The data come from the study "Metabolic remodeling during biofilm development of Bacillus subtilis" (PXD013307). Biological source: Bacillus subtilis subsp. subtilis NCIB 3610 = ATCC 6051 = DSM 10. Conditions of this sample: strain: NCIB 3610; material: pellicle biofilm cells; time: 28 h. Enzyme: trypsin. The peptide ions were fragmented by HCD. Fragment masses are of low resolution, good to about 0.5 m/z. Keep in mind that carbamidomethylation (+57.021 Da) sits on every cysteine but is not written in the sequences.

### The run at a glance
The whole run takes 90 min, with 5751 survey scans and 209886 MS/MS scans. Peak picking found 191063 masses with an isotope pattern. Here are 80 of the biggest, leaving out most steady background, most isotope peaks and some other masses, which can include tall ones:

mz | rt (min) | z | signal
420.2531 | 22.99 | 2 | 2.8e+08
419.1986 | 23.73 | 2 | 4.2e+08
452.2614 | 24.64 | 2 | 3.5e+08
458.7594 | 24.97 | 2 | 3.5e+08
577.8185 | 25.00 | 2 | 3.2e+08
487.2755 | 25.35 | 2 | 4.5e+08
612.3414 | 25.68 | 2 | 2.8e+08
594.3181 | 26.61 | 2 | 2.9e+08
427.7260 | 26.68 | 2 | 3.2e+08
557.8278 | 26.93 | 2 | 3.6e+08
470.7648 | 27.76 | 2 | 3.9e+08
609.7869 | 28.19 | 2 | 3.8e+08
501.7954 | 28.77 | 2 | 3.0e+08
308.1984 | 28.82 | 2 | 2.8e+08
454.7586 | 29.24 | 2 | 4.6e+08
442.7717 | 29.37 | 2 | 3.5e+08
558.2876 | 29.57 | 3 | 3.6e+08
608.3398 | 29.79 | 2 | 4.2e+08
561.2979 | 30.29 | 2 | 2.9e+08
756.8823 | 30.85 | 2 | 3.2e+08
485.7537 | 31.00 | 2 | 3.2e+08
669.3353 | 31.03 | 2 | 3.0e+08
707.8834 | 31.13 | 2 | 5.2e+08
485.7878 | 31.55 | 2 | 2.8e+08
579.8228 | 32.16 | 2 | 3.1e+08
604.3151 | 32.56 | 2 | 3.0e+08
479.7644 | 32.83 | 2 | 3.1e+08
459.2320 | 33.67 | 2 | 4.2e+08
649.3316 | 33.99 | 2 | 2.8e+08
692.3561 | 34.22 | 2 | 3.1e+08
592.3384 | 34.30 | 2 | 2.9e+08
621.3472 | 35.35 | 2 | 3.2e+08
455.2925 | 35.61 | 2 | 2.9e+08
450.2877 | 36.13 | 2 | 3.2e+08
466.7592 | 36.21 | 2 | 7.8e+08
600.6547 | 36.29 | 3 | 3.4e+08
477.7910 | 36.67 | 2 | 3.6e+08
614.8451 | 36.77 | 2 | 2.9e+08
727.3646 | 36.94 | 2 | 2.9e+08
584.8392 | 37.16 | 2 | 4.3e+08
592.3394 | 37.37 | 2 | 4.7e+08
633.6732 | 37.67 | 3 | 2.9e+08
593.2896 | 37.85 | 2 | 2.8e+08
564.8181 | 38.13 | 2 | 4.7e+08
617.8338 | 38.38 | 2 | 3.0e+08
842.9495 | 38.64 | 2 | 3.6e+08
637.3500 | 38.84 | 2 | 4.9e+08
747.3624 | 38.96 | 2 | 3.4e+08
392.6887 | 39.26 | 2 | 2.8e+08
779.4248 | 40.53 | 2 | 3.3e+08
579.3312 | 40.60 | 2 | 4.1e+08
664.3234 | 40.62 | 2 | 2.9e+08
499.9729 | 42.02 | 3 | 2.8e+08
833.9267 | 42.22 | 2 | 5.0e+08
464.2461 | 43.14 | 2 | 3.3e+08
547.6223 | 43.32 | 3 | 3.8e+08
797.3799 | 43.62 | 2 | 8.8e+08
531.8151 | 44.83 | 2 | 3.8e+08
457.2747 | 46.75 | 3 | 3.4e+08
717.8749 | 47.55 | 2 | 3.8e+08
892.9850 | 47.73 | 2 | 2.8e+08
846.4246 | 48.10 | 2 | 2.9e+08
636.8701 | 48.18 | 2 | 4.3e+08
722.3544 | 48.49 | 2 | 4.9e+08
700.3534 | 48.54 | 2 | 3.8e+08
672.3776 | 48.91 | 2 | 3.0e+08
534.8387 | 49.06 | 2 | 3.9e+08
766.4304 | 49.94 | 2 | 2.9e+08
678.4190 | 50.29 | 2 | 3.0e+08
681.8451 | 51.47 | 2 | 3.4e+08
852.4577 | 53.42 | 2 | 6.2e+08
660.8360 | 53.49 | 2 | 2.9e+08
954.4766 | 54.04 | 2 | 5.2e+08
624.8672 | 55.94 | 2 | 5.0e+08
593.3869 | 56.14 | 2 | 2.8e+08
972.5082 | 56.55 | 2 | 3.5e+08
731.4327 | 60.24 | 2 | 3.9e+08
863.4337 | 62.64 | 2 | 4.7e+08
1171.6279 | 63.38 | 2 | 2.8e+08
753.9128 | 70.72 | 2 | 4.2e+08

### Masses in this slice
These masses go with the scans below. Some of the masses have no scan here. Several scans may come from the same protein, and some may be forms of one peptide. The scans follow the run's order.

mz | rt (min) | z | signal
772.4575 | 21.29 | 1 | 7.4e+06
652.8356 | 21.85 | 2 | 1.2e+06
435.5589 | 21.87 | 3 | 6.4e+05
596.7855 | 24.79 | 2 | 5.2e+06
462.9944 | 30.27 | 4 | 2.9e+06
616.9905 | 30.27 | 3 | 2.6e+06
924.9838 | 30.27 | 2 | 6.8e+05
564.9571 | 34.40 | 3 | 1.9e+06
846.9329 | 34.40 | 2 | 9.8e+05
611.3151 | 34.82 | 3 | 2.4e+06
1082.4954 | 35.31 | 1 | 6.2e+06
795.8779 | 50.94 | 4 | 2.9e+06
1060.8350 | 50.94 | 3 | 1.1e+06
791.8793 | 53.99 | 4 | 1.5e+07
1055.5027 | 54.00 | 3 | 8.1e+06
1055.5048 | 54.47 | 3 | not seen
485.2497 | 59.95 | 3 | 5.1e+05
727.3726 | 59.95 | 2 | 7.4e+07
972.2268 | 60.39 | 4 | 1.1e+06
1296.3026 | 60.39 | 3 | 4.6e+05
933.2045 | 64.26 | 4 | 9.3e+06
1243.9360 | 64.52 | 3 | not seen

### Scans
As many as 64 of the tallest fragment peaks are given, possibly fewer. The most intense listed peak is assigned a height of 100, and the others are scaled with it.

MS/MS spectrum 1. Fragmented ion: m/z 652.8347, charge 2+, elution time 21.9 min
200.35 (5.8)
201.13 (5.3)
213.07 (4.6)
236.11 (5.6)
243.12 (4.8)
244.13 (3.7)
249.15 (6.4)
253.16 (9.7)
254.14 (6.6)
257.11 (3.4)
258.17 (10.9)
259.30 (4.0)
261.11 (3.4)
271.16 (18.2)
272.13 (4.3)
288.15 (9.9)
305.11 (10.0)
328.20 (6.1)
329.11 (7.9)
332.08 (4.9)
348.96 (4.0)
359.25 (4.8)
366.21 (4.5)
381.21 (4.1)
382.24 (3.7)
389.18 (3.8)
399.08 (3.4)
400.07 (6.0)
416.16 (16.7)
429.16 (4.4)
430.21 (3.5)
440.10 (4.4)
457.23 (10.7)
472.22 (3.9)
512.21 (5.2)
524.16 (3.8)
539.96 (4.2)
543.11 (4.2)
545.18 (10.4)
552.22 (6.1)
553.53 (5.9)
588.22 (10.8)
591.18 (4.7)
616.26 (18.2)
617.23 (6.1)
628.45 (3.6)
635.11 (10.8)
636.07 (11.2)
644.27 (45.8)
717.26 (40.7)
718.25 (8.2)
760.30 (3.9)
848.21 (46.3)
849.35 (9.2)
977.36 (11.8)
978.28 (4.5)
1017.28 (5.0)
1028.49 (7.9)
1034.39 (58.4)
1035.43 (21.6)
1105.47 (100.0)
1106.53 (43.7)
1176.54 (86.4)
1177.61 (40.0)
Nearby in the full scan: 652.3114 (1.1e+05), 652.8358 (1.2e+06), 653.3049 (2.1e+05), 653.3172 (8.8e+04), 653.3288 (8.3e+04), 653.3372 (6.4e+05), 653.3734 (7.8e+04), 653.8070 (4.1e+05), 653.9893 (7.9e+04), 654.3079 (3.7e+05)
Sequence: KAAGEMTAEQLR, confident
Peak annotations:
  243.12 a3
  253.16 b3-H2O
  271.16 b3
  288.15 y2
  328.20 b4
  359.25 y6 2+
  399.08 y3-NH3
  416.16 y3
  429.16 a5
  440.10 b5-NH3
  457.23 b5
  545.18 y4
  588.22 b6
  616.26 y5
  617.23 y5 13C
  717.26 y6
  718.25 y6 13C
  760.30 b8
  848.21 y7
  849.35 y7 13C
  977.36 y8
  978.28 y8 13C
  1034.39 y9
  1035.43 y9 13C
  1105.47 y10
  1106.53 y10 13C
  1176.54 y11
  1177.61 y11 13C

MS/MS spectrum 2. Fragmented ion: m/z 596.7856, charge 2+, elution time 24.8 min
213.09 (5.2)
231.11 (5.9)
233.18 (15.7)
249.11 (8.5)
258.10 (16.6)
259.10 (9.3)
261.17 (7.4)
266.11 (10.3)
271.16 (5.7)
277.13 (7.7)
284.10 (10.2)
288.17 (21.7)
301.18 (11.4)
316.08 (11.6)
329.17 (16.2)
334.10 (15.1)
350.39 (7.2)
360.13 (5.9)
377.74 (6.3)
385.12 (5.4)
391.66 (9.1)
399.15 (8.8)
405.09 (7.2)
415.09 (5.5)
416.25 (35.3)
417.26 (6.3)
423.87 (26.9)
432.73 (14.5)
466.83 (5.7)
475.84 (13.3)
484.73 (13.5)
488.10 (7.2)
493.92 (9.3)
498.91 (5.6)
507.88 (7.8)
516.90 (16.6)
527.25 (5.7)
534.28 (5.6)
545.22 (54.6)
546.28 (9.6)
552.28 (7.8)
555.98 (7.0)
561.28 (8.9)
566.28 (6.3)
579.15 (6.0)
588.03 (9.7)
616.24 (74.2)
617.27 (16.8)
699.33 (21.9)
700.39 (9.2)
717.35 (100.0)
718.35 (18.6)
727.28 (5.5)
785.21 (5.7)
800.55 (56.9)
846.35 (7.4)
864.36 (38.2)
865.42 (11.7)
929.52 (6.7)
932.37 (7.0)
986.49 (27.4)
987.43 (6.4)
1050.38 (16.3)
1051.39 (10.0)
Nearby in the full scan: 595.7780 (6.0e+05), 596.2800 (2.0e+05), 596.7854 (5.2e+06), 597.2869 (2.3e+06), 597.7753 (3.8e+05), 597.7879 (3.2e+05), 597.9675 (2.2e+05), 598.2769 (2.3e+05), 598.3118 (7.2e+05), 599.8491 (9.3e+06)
Relative to scan 1, this peptide measures about 112.10 Da lighter. The peaks in common include scan 1's y2, y3, y4, y5 and y6.
Sequence: AAGEM(+15.99)TAEQLR, confident
Peak annotations:
  271.16 y2-NH3
  288.17 y2
  301.18 a4
  329.17 b4
  399.15 y3-NH3
  416.25 y3
  417.26 y3 13C
  432.73 y7 2+
  527.25 y4-H2O
  545.22 y4
  546.28 y4 13C
  561.28 y10 2+
  588.03 precursor-H2O 2+
  616.24 y5
  617.27 y5 13C
  699.33 y6-H2O
  700.39 y6-H2O 13C
  717.35 y6
  718.35 y6 13C
  846.35 y7-H2O
  864.36 y7
  865.42 y7 13C
  1050.38 y9
  1051.39 y9 13C

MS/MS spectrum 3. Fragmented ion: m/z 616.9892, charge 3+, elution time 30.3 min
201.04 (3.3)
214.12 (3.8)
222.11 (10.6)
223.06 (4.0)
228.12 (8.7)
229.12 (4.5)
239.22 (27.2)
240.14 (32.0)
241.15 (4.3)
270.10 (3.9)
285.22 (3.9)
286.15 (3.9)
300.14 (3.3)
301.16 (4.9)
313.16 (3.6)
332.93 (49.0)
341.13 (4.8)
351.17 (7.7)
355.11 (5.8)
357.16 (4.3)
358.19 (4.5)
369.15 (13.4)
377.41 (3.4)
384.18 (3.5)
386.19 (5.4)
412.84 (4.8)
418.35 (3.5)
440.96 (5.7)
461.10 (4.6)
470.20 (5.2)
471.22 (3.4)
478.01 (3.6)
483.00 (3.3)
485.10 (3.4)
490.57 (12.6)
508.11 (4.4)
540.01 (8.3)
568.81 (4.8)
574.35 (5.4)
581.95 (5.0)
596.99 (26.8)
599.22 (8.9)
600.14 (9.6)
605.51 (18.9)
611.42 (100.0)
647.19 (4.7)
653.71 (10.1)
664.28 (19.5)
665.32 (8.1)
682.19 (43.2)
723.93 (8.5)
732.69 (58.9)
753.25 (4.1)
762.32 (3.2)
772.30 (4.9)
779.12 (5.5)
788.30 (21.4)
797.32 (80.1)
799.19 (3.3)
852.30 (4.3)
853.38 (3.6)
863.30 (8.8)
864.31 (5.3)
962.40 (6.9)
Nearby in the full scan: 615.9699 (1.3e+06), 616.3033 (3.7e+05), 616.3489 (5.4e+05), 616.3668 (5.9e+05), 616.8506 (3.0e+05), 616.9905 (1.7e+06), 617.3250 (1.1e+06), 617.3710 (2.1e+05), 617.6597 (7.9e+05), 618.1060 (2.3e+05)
Sequence: QKETGLNVVTDGEFRR, confident
Peak annotations:
  239.22 b2-H2O
  240.14 b2-NH3 or y3 2+
  313.16 y2-H2O
  332.93 y5 2+
  358.19 a3
  369.15 b3-NH3
  470.20 b4-NH3
  490.57 y8 2+
  540.01 y9 2+
  596.99 y10 2+
  611.42 precursor-H2O 3+
  653.71 y11 2+
  664.28 y5
  665.32 y5 13C
  682.19 y12 2+
  732.69 y13 2+
  788.30 y14-H2O 2+ or y14-NH3 2+
  797.32 y14 2+
  863.30 y7-NH3
  864.31 y7-NH3 13C

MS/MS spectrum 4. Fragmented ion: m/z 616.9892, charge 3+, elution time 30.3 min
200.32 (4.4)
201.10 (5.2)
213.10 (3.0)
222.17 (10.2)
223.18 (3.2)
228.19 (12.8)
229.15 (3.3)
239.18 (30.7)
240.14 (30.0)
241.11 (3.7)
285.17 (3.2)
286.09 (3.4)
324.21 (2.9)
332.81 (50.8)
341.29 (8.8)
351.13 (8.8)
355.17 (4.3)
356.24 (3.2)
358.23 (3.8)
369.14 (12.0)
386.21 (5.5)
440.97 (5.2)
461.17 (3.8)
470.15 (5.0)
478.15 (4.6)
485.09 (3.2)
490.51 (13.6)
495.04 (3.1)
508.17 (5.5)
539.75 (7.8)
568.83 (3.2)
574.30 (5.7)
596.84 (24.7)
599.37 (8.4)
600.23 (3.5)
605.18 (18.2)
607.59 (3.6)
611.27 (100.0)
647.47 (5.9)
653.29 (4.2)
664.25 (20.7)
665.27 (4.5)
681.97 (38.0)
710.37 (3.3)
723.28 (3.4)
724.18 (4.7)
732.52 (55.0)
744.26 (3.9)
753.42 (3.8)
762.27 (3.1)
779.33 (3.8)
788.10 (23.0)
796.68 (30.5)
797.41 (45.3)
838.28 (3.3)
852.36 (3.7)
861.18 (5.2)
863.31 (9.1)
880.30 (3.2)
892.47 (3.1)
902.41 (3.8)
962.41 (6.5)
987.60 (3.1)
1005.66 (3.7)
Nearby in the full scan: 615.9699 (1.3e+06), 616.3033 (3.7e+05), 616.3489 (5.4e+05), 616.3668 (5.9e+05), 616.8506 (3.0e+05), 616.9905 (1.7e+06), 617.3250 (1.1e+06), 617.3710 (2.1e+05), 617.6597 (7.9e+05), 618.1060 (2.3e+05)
The same precursor as scan 3 and at about the same time. Shared peaks include scan 3's y5, y5 2+, y8 2+, y9 2+, y10 2+, y12 2+ and y13 2+.
Sequence: QKETGLNVVTDGEFRR, confident
Peak annotations:
  239.18 b2-H2O
  332.81 y5 2+
  358.23 a3
  369.14 b3-NH3
  478.15 y3
  490.51 y8 2+
  539.75 y9 2+
  596.84 y10 2+
  611.27 precursor-H2O 3+
  664.25 y5
  665.27 y5 13C
  681.97 y12 2+
  732.52 y13 2+
  753.42 b7-H2O
  779.33 y6
  788.10 y14-H2O 2+
  796.68 y14 2+
  861.18 y15 2+
  863.31 y7-NH3
  880.30 y7

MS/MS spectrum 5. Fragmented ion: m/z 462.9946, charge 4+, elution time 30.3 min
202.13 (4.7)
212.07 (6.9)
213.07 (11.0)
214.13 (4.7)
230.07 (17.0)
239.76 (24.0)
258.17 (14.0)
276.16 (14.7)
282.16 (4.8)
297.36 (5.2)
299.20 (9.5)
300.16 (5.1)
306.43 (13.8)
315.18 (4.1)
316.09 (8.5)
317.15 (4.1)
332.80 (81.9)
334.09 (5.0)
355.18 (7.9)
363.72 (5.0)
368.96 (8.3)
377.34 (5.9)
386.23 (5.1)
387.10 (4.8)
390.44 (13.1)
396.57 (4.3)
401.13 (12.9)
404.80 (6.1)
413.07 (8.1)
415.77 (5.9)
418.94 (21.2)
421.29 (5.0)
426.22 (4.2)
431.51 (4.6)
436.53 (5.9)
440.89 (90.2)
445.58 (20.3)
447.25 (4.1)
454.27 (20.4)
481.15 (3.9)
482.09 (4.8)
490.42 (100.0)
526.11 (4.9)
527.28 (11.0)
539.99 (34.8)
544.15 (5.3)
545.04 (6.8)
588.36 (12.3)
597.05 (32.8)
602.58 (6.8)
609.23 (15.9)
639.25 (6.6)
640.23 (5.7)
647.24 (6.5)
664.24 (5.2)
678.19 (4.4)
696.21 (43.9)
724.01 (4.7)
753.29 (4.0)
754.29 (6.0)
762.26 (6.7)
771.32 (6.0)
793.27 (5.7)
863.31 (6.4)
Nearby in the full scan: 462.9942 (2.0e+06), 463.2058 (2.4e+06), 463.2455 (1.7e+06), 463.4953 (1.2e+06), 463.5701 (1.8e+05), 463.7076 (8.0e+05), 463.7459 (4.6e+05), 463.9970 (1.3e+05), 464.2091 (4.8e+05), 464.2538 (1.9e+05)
Same neutral mass as scan 3, at another charge and at about the same time. Shared peaks include that scan's y5, y5 2+, y8 2+, y9 2+ and y10 2+.
Sequence: QKETGLNVVTDGEFRR, confident
Peak annotations:
  239.76 y3 2+
  332.80 y5 2+
  390.44 y6 2+
  440.89 y7 2+
  490.42 y8 2+
  539.99 y9 2+
  544.15 b5
  597.05 y10 2+
  664.24 y5
  771.32 b7

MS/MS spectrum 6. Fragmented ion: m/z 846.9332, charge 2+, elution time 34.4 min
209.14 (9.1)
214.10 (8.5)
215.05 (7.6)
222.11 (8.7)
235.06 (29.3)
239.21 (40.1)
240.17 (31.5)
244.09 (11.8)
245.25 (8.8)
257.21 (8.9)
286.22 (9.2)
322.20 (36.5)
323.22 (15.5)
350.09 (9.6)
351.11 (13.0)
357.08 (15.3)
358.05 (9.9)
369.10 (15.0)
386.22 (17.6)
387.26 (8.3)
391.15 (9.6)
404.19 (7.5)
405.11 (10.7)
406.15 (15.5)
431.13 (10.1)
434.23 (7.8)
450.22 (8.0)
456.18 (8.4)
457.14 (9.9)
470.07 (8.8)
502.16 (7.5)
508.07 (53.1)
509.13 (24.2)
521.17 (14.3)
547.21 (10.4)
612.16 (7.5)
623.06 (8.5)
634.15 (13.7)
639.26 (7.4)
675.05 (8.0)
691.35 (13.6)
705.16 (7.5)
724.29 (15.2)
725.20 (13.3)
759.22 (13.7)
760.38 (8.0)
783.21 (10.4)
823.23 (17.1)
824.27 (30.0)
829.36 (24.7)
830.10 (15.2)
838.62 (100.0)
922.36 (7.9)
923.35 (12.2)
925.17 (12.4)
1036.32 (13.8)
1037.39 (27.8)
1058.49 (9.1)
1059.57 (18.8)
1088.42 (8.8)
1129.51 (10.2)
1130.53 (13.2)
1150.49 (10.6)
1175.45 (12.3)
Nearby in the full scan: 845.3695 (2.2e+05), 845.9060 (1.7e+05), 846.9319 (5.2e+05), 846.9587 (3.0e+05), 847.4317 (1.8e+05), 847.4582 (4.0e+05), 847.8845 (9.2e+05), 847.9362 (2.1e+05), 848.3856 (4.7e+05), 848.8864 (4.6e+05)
Against scan 4, the neutral mass is about 156.09 Da lighter. Moved by the same mass: scan 4's y3 to 322.20 (y2 here), y5 to 508.07 (y4 here), y6 to 623.06 (y5 here), y7 to 724.29 (y6 here).
Sequence: QKETGLNVVTDGEFR, confident
Peak annotations:
  239.21 b2-H2O
  257.21 b2
  322.20 y2
  369.10 b3-NH3
  386.22 b3
  434.23 y3-NH3
  470.07 b4-NH3
  508.07 y4
  509.13 y4 13C
  623.06 y5
  639.26 b6-H2O
  724.29 y6
  823.23 y7
  922.36 y8
  1036.32 y9

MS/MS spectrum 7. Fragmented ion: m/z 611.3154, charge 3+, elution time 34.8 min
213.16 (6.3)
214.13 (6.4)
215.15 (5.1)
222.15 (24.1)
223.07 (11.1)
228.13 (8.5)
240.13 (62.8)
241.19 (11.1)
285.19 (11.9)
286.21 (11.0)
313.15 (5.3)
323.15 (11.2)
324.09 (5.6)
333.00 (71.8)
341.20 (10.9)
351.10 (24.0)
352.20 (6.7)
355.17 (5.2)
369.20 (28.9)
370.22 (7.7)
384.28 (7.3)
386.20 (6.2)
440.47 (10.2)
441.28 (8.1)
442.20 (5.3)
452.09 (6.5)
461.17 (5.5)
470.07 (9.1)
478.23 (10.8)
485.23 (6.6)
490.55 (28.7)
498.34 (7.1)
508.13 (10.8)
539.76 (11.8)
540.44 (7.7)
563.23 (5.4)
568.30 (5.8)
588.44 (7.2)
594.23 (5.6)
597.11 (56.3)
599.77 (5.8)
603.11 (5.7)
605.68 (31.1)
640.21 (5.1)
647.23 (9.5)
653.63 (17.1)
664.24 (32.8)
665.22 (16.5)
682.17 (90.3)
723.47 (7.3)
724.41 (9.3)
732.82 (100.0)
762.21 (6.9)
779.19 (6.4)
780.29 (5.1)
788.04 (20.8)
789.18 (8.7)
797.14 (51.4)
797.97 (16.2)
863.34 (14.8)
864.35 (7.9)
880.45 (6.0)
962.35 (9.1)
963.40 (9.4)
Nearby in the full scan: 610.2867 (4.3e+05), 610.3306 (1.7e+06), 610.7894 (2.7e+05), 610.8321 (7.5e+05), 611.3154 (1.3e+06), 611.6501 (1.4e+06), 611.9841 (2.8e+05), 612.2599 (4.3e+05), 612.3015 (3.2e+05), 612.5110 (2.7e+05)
Against scan 3, the neutral mass is about 17.02 Da lighter. Shared peaks include that scan's y5 2+, y8 2+, y9 2+, y10 2+, y11 2+, y12 2+, y13 2+ and y14 2+.
Sequence: (-17.03)-QKETGLNVVTDGEFRR, confident
Peak annotations:
  222.15 b2-H2O
  240.13 b2
  313.15 y2-H2O
  333.00 y5 2+
  341.20 a3
  351.10 b3-H2O
  369.20 b3
  370.22 b3 13C
  470.07 b4
  478.23 y3
  490.55 y8 2+
  539.76 y9 2+
  597.11 y10 2+
  605.68 precursor-H2O 3+
  640.21 b6
  647.23 y5-NH3
  653.63 y11 2+
  664.24 y5
  665.22 y5 13C
  682.17 y12 2+
  732.82 y13 2+
  788.04 y14-H2O 2+
  797.14 y14 2+
  863.34 y7-NH3
  864.35 y7-NH3 13C
  880.45 y7

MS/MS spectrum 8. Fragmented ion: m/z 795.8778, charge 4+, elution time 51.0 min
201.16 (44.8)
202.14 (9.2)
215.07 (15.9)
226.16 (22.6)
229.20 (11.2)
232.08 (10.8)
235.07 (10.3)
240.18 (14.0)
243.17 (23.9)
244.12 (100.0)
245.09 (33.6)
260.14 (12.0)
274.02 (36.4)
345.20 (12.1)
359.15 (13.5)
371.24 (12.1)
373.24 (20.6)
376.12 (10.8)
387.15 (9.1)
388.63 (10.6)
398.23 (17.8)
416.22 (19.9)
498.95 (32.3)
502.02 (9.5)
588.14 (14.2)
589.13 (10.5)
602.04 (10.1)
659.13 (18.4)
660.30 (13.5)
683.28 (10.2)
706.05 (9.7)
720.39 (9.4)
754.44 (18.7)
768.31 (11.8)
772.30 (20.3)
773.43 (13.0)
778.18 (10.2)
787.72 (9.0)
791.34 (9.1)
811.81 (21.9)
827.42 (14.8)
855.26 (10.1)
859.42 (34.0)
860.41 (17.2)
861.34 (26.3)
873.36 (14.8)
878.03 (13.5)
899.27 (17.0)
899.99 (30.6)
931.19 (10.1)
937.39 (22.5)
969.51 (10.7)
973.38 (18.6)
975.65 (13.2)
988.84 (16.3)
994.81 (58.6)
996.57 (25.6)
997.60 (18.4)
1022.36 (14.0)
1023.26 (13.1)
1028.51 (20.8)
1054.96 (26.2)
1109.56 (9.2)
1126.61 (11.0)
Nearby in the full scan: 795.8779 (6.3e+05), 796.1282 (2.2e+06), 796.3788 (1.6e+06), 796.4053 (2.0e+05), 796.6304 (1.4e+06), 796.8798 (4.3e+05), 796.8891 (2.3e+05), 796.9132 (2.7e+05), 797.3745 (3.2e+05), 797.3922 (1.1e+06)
Sequence: VTGDIDFSTHPM(+15.99)LEDYSFLHSIAGDATPK, confident
Peak annotations:
  201.16 b2
  226.16 y2-H2O
  240.18 b3-H2O
  244.12 y2
  345.20 y3
  373.24 b4
  398.23 y4-H2O
  416.22 y4
  498.95 y10 2+
  588.14 y6
  659.13 y7 or b12 2+
  772.30 y8
  773.43 y8 13C
  811.81 y15 2+ or y22 3+
  859.42 y9
  860.41 y9 13C
  899.27 y24 3+
  996.57 y10
  997.60 y10 13C
  1054.96 y19 2+
  1109.56 y11

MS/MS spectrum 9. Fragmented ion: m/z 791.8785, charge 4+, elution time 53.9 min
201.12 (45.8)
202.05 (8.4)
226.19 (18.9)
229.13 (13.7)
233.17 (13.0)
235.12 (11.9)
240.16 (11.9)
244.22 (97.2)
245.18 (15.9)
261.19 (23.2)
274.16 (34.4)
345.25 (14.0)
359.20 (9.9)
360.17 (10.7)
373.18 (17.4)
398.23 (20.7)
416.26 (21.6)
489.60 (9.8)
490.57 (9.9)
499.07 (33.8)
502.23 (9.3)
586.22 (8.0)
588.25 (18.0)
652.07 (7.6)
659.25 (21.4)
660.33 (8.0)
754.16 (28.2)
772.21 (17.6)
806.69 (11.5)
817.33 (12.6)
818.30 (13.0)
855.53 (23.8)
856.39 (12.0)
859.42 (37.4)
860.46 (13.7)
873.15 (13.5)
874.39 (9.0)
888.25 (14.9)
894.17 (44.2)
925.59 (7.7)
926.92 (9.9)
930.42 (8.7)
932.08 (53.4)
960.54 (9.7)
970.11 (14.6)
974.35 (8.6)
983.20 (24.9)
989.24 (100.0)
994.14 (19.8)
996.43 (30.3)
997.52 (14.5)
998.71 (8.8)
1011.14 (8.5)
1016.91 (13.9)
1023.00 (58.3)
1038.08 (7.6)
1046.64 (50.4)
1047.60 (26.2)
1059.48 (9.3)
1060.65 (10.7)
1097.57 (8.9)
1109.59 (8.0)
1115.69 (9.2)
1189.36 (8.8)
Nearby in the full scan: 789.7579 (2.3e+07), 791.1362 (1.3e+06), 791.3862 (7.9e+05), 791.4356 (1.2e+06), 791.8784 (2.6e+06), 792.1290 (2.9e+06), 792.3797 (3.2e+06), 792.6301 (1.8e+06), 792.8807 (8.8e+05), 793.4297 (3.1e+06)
Compared with scan 8, this peptide measures about 16.00 Da lighter. The peaks in common include that scan's y2, y3, y4, y6, y9, y10, y10 2+ and y11. Shifted by that mass, divided by the ion's charge: scan 8's y19 2+ to 1046.64, y24 3+ to 894.17.
Sequence: VTGDIDFSTHPMLEDYSFLHSIAGDATPK, confident
Peak annotations:
  201.12 b2
  240.16 b3-H2O
  244.22 y2
  345.25 y3
  373.18 b4
  398.23 y4-H2O
  416.26 y4
  499.07 y10 2+
  586.22 b11 2+
  588.25 y6
  659.25 y7
  660.33 y7 13C
  754.16 y14 2+
  806.69 y22 3+
  817.33 b8-H2O
  859.42 y9
  860.46 y9 13C
  894.17 y24 3+
  996.43 y10
  997.52 y10 13C
  1046.64 y19 2+
  1109.59 y11

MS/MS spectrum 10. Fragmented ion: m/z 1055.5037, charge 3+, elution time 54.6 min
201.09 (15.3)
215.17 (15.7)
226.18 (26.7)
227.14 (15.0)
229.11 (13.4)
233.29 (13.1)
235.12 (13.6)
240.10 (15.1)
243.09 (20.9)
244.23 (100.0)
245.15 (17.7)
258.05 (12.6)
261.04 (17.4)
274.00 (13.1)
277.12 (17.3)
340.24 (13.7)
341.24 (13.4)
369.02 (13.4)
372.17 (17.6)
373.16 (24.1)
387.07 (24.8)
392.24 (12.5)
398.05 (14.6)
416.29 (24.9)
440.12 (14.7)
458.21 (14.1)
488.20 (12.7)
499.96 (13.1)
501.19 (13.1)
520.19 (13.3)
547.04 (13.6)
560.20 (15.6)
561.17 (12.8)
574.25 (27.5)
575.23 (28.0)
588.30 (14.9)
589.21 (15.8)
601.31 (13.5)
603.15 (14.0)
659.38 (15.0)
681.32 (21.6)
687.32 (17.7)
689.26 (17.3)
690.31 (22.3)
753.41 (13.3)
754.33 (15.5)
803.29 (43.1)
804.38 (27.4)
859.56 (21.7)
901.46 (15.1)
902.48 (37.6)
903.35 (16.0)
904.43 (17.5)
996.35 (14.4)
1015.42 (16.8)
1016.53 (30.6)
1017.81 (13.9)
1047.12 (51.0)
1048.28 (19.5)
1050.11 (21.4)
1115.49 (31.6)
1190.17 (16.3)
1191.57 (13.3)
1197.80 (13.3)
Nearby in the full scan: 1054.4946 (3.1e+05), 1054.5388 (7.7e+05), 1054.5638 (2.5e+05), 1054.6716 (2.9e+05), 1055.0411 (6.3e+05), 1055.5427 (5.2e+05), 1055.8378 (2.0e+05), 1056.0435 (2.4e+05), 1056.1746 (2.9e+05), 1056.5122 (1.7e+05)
Same neutral mass as scan 9, at another charge. The peaks in common include that scan's b2, b4, y2, y4, y6, y7 and y9.
Sequence: VTGDIDFSTHPMLEDYSFLHSIAGDATPK, probable
Peak annotations:
  201.09 b2
  226.18 y2-H2O
  240.10 b3-H2O
  244.23 y2
  258.05 b3
  373.16 b4
  416.29 y4
  588.30 y6
  601.31 b6
  659.38 y7
  754.33 y14 2+ or y8-H2O
  859.56 y9
  902.48 b16-H2O 2+
  1115.49 y20 2+

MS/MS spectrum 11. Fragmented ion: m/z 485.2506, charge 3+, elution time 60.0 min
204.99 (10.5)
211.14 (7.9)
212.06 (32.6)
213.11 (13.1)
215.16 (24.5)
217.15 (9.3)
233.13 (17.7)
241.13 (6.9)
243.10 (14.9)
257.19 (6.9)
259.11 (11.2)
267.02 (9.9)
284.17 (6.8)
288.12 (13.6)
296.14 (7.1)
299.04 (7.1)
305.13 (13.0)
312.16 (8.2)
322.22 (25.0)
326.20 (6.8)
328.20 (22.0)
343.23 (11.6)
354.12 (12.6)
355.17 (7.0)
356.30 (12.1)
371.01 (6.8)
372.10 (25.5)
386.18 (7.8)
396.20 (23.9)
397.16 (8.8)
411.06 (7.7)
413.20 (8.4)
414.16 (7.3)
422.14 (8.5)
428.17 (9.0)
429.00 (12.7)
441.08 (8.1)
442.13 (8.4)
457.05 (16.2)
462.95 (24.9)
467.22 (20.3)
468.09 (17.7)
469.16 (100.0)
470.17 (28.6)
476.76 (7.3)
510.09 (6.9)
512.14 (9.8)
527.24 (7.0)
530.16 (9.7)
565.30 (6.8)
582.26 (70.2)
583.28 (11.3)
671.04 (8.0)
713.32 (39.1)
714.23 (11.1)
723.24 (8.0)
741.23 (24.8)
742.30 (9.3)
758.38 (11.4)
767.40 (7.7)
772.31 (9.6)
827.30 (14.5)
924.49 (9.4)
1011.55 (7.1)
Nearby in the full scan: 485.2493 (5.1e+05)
Sequence: MTIPSPNMLFFR, confident
Peak annotations:
  204.99 a2
  233.13 b2
  305.13 y2-NH3 or b6-H2O 2+
  322.22 y2
  328.20 b3-H2O
  462.95 y7 2+
  469.16 y3
  470.17 y3 13C
  512.14 b5-H2O
  530.16 b5
  565.30 y4-NH3
  582.26 y4
  583.28 y4 13C
  713.32 y5
  714.23 y5 13C
  723.24 b7-H2O
  741.23 b7
  742.30 b7 13C
  827.30 y6
  924.49 y7
  1011.55 y8

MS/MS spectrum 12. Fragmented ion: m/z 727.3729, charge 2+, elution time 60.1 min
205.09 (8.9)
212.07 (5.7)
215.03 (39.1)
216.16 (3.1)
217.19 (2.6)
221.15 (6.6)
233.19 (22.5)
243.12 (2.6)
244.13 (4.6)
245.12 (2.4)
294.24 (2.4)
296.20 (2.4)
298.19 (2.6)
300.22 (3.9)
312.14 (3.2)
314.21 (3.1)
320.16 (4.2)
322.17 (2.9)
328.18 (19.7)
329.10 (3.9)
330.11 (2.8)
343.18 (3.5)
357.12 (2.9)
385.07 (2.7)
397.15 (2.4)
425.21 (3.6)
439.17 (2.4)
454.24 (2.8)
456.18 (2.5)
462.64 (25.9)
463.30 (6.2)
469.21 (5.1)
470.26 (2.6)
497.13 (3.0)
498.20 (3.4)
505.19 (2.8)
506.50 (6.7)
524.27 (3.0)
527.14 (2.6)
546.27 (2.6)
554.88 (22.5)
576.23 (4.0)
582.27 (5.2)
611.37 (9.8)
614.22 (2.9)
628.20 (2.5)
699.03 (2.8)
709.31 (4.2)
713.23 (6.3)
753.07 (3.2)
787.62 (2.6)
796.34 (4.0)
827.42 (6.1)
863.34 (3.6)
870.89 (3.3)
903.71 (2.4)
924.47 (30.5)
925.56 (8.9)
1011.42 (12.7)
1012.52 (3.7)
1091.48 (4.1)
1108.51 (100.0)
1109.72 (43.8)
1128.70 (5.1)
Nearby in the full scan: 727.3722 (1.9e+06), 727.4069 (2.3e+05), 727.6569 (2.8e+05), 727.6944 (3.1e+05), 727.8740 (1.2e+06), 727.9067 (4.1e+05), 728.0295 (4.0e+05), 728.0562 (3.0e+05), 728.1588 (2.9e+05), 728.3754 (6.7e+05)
The same neutral mass as scan 11, at another charge and at about the same time. Recurring here: that scan's b2, y2, y3, y4, y6, y7, y7 2+ and y8.
Sequence: MTIPSPNMLFFR, confident
Peak annotations:
  205.09 a2
  215.03 b2-H2O
  233.19 b2
  322.17 y2
  328.18 b3-H2O
  425.21 b4-H2O
  462.64 y7 2+
  469.21 y3
  554.88 y9 2+
  582.27 y4
  611.37 y10 2+
  827.42 y6
  924.47 y7
  925.56 y7 13C
  1011.42 y8
  1012.52 y8 13C
  1091.48 y9-NH3
  1108.51 y9

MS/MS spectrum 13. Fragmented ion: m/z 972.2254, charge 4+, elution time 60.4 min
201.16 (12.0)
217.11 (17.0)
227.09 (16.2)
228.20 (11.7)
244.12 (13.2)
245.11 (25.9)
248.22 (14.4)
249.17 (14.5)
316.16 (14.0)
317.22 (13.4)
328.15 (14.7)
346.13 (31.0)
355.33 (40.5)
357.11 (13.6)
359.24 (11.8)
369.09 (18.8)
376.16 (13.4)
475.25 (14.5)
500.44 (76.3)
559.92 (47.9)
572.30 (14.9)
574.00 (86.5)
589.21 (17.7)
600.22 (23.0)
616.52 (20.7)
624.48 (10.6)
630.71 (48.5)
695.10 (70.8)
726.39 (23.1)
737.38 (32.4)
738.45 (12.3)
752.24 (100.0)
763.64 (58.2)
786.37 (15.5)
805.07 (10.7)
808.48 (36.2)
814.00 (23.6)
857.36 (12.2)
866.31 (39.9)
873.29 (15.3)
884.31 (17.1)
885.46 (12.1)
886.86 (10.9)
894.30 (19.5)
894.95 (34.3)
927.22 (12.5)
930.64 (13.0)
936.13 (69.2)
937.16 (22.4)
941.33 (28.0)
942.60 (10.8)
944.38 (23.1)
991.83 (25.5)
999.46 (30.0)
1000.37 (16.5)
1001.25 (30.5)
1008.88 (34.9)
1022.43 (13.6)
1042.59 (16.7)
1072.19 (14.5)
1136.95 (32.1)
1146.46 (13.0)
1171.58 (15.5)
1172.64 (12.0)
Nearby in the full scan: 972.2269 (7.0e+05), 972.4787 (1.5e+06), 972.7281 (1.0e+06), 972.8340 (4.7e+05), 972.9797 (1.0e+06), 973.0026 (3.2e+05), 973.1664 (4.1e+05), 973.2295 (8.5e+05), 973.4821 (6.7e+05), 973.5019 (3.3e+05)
Sequence: RAWWHFDFLENLDGVEPFTPEQGIQFHNVQTK, confident
Peak annotations:
  248.22 y2
  359.24 y3-NH3
  369.09 b5 2+
  376.16 y3
  475.25 y4
  500.44 b7 2+
  572.30 y5-NH3 or a4
  574.00 b8 2+
  589.21 y5
  600.22 b4
  624.48 y16 3+
  695.10 b10 2+
  726.39 y6
  737.38 b5
  738.45 b5 13C
  763.64 y13 2+
  808.48 b12 2+
  884.31 b6
  885.46 b6 13C
  936.13 y16 2+
  999.46 b7
  1000.37 b7 13C
  1008.88 b16 2+
  1146.46 b8
  1171.58 y10
  1172.64 y10 13C

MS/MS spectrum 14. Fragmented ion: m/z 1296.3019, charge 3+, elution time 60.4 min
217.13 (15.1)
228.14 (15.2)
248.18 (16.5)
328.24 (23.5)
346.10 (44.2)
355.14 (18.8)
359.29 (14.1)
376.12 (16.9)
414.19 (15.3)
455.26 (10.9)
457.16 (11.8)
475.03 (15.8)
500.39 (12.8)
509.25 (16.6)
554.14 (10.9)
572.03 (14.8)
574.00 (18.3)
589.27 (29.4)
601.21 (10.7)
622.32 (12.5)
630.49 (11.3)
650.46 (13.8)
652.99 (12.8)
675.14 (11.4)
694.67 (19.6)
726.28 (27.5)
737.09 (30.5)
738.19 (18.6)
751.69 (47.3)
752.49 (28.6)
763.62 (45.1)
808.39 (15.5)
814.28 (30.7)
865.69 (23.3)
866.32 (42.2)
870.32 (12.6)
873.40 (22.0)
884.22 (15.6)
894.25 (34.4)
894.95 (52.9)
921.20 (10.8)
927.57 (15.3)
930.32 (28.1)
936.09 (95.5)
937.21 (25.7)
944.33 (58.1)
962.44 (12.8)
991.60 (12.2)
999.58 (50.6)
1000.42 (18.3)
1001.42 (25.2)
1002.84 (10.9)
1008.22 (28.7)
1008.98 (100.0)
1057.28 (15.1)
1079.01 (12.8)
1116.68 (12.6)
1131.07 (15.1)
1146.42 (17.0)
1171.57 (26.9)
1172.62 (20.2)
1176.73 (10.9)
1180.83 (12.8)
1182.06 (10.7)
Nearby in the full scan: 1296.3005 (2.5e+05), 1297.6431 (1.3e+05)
Sequence: RAWWHFDFLENLDGVEPFTPEQGIQFHNVQTK at M+1, likely / RAWWHFDFLEN(+0.98)LDGVEPFTPEQGIQFHNVQTK, unlikely
The extra dalton could be deamidation or an isotope peak.
Peak annotations (top candidate):
  228.14 b2
  248.18 y2
  376.12 y3
  414.19 b3
  500.39 b7 2+
  574.00 b8 2+
  589.27 y5
  630.49 b9 2+
  650.46 y11 2+
  726.28 y6
  751.69 b11 2+ or y20-H2O 3+
  763.62 y13 2+
  808.39 b12 2+
  866.32 b6-H2O or b13 2+
  873.40 y7
  894.25 b14 2+
  936.09 y16 2+
  944.33 b15 2+
  999.58 b16-H2O 2+ or b7
  1001.42 y8
  1057.28 b17 2+
  1079.01 y19 2+
  1146.42 b8
  1171.57 y10
  1172.62 y10 13C

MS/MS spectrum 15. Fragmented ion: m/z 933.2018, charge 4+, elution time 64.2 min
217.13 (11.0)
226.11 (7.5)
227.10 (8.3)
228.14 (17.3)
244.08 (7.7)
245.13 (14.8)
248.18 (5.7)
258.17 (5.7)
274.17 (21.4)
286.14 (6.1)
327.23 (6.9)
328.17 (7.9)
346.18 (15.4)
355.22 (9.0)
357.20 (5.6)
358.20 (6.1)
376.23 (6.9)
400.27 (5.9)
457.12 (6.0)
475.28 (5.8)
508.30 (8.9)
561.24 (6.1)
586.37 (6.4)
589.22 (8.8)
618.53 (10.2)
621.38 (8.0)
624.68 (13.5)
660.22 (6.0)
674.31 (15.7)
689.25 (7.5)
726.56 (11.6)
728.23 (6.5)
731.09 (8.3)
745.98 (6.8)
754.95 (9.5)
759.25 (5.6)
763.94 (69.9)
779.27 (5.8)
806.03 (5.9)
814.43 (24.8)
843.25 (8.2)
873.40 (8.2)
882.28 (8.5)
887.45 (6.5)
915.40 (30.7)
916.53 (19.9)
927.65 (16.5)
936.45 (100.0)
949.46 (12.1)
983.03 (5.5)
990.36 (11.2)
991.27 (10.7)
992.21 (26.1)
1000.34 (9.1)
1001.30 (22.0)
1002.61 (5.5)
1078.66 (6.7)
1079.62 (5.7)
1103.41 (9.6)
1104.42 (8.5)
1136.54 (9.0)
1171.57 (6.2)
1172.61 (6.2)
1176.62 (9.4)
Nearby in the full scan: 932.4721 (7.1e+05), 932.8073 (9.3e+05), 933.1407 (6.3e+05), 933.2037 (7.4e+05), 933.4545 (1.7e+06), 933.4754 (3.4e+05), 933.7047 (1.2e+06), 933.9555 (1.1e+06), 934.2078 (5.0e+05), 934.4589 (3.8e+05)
Against scan 13, the neutral mass is about 156.09 Da lighter. Shared peaks include scan 13's y2, y3, y4, y5, y6, y10 and y16 2+. Moved by the same mass: scan 13's b6 to 728.23 (b5 here), b7 to 843.25 (b6 here), b8 to 990.36 (b7 here).
Sequence: AWWHFDFLENLDGVEPFTPEQGIQFHNVQTK, confident
Peak annotations:
  248.18 y2
  258.17 b2
  358.20 y3-H2O
  376.23 y3
  457.12 y4-H2O
  475.28 y4
  589.22 y5
  726.56 y6
  728.23 b5
  843.25 b6
  873.40 y7
  887.45 y15 2+
  936.45 y16 2+
  990.36 b7
  1000.34 y17 2+
  1001.30 y8
  1078.66 y19 2+
  1103.41 b8
  1104.42 b8 13C
  1136.54 y20 2+
  1171.57 y10

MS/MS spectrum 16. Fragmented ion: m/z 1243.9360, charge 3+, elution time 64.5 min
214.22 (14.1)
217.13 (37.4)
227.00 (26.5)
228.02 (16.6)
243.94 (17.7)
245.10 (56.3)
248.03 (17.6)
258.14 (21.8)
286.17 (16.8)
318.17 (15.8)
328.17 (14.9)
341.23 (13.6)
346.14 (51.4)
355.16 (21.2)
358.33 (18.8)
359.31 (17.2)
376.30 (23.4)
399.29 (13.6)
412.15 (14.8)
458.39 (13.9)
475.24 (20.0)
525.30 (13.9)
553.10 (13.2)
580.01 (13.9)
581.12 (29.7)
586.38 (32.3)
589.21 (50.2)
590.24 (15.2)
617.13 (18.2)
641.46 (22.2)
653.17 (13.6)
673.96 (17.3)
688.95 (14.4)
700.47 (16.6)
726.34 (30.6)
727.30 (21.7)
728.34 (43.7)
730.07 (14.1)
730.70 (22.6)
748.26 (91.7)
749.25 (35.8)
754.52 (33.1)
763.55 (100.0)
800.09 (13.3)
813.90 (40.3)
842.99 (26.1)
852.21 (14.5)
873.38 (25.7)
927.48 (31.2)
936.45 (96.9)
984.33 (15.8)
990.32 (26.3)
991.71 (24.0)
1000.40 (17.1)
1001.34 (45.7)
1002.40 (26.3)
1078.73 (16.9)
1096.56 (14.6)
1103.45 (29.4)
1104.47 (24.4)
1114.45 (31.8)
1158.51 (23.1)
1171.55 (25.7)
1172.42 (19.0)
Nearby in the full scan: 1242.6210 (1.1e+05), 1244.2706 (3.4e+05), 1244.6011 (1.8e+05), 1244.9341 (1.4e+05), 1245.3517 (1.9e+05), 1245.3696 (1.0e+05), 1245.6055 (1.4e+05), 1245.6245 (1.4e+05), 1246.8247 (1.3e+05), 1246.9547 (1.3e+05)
Same neutral mass as scan 15, in a different charge state and at about the same time. Recurring here: that scan's y5, y6, y7, y8, y10, y16 2+, y17 2+ and y19 2+.
Sequence: AWWHFDFLENLDGVEPFTPEQGIQFHNVQTK, confident
Peak annotations:
  248.03 y2
  258.14 b2
  475.24 y4
  581.12 b4
  586.38 y10 2+
  589.21 y5
  590.24 y5 13C
  673.96 b10 2+
  726.34 y6
  728.34 b5
  763.55 y13 2+
  813.90 y14 2+
  873.38 y7
  936.45 y16 2+
  990.32 b7
  1000.40 y17 2+
  1001.34 y8
  1002.40 y8 13C
  1078.73 y19 2+
  1103.45 b8
  1104.47 b8 13C
  1114.45 y9
  1171.55 y10
  1172.42 y10 13C

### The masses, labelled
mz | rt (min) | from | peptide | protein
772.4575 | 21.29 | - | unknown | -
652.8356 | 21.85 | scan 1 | KAAGEMTAEQLR | yxjG (or a close relative)
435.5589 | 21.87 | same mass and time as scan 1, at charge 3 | KAAGEMTAEQLR | yxjG (or a close relative)
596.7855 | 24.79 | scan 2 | AAGEM(+15.99)TAEQLR | yxjG (or a close relative)
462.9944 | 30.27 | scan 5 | QKETGLNVVTDGEFRR | yxjG
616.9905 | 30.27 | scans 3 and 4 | QKETGLNVVTDGEFRR | yxjG
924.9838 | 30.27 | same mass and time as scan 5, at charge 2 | QKETGLNVVTDGEFRR | yxjG
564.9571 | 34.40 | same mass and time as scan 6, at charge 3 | QKETGLNVVTDGEFR | yxjG
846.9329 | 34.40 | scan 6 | QKETGLNVVTDGEFR | yxjG
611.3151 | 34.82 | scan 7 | (-17.03)-QKETGLNVVTDGEFRR | yxjG
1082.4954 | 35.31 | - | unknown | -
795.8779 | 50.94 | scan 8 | VTGDIDFSTHPM(+15.99)LEDYSFLHSIAGDATPK | yxjG
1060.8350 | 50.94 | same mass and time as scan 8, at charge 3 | VTGDIDFSTHPM(+15.99)LEDYSFLHSIAGDATPK | yxjG
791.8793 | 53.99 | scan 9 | VTGDIDFSTHPMLEDYSFLHSIAGDATPK | yxjG
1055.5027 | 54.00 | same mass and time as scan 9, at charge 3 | VTGDIDFSTHPMLEDYSFLHSIAGDATPK | yxjG
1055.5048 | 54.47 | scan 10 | VTGDIDFSTHPMLEDYSFLHSIAGDATPK | yxjG
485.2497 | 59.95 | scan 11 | MTIPSPNMLFFR | yxjG
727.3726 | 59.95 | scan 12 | MTIPSPNMLFFR | yxjG
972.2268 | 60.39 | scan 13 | RAWWHFDFLENLDGVEPFTPEQGIQFHNVQTK | yxjG
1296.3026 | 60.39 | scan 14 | RAWWHFDFLENLDGVEPFTPEQGIQFHNVQTK at M+1 (uncertain) | yxjG
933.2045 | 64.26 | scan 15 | AWWHFDFLENLDGVEPFTPEQGIQFHNVQTK | yxjG
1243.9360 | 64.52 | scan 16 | AWWHFDFLENLDGVEPFTPEQGIQFHNVQTK | yxjG

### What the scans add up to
- Scans 1, 2, 3, 4, 5, 6, 7, 8, 9, 10, 11, 12, 13, 14, 15 and 16: 8 peptides of Uncharacterized protein YxjG (yxjG, P42318). These scans cover residues 41-52, 66-112 and 118-158 of its 378 residues. 2 of the peptides could also come from a close relative.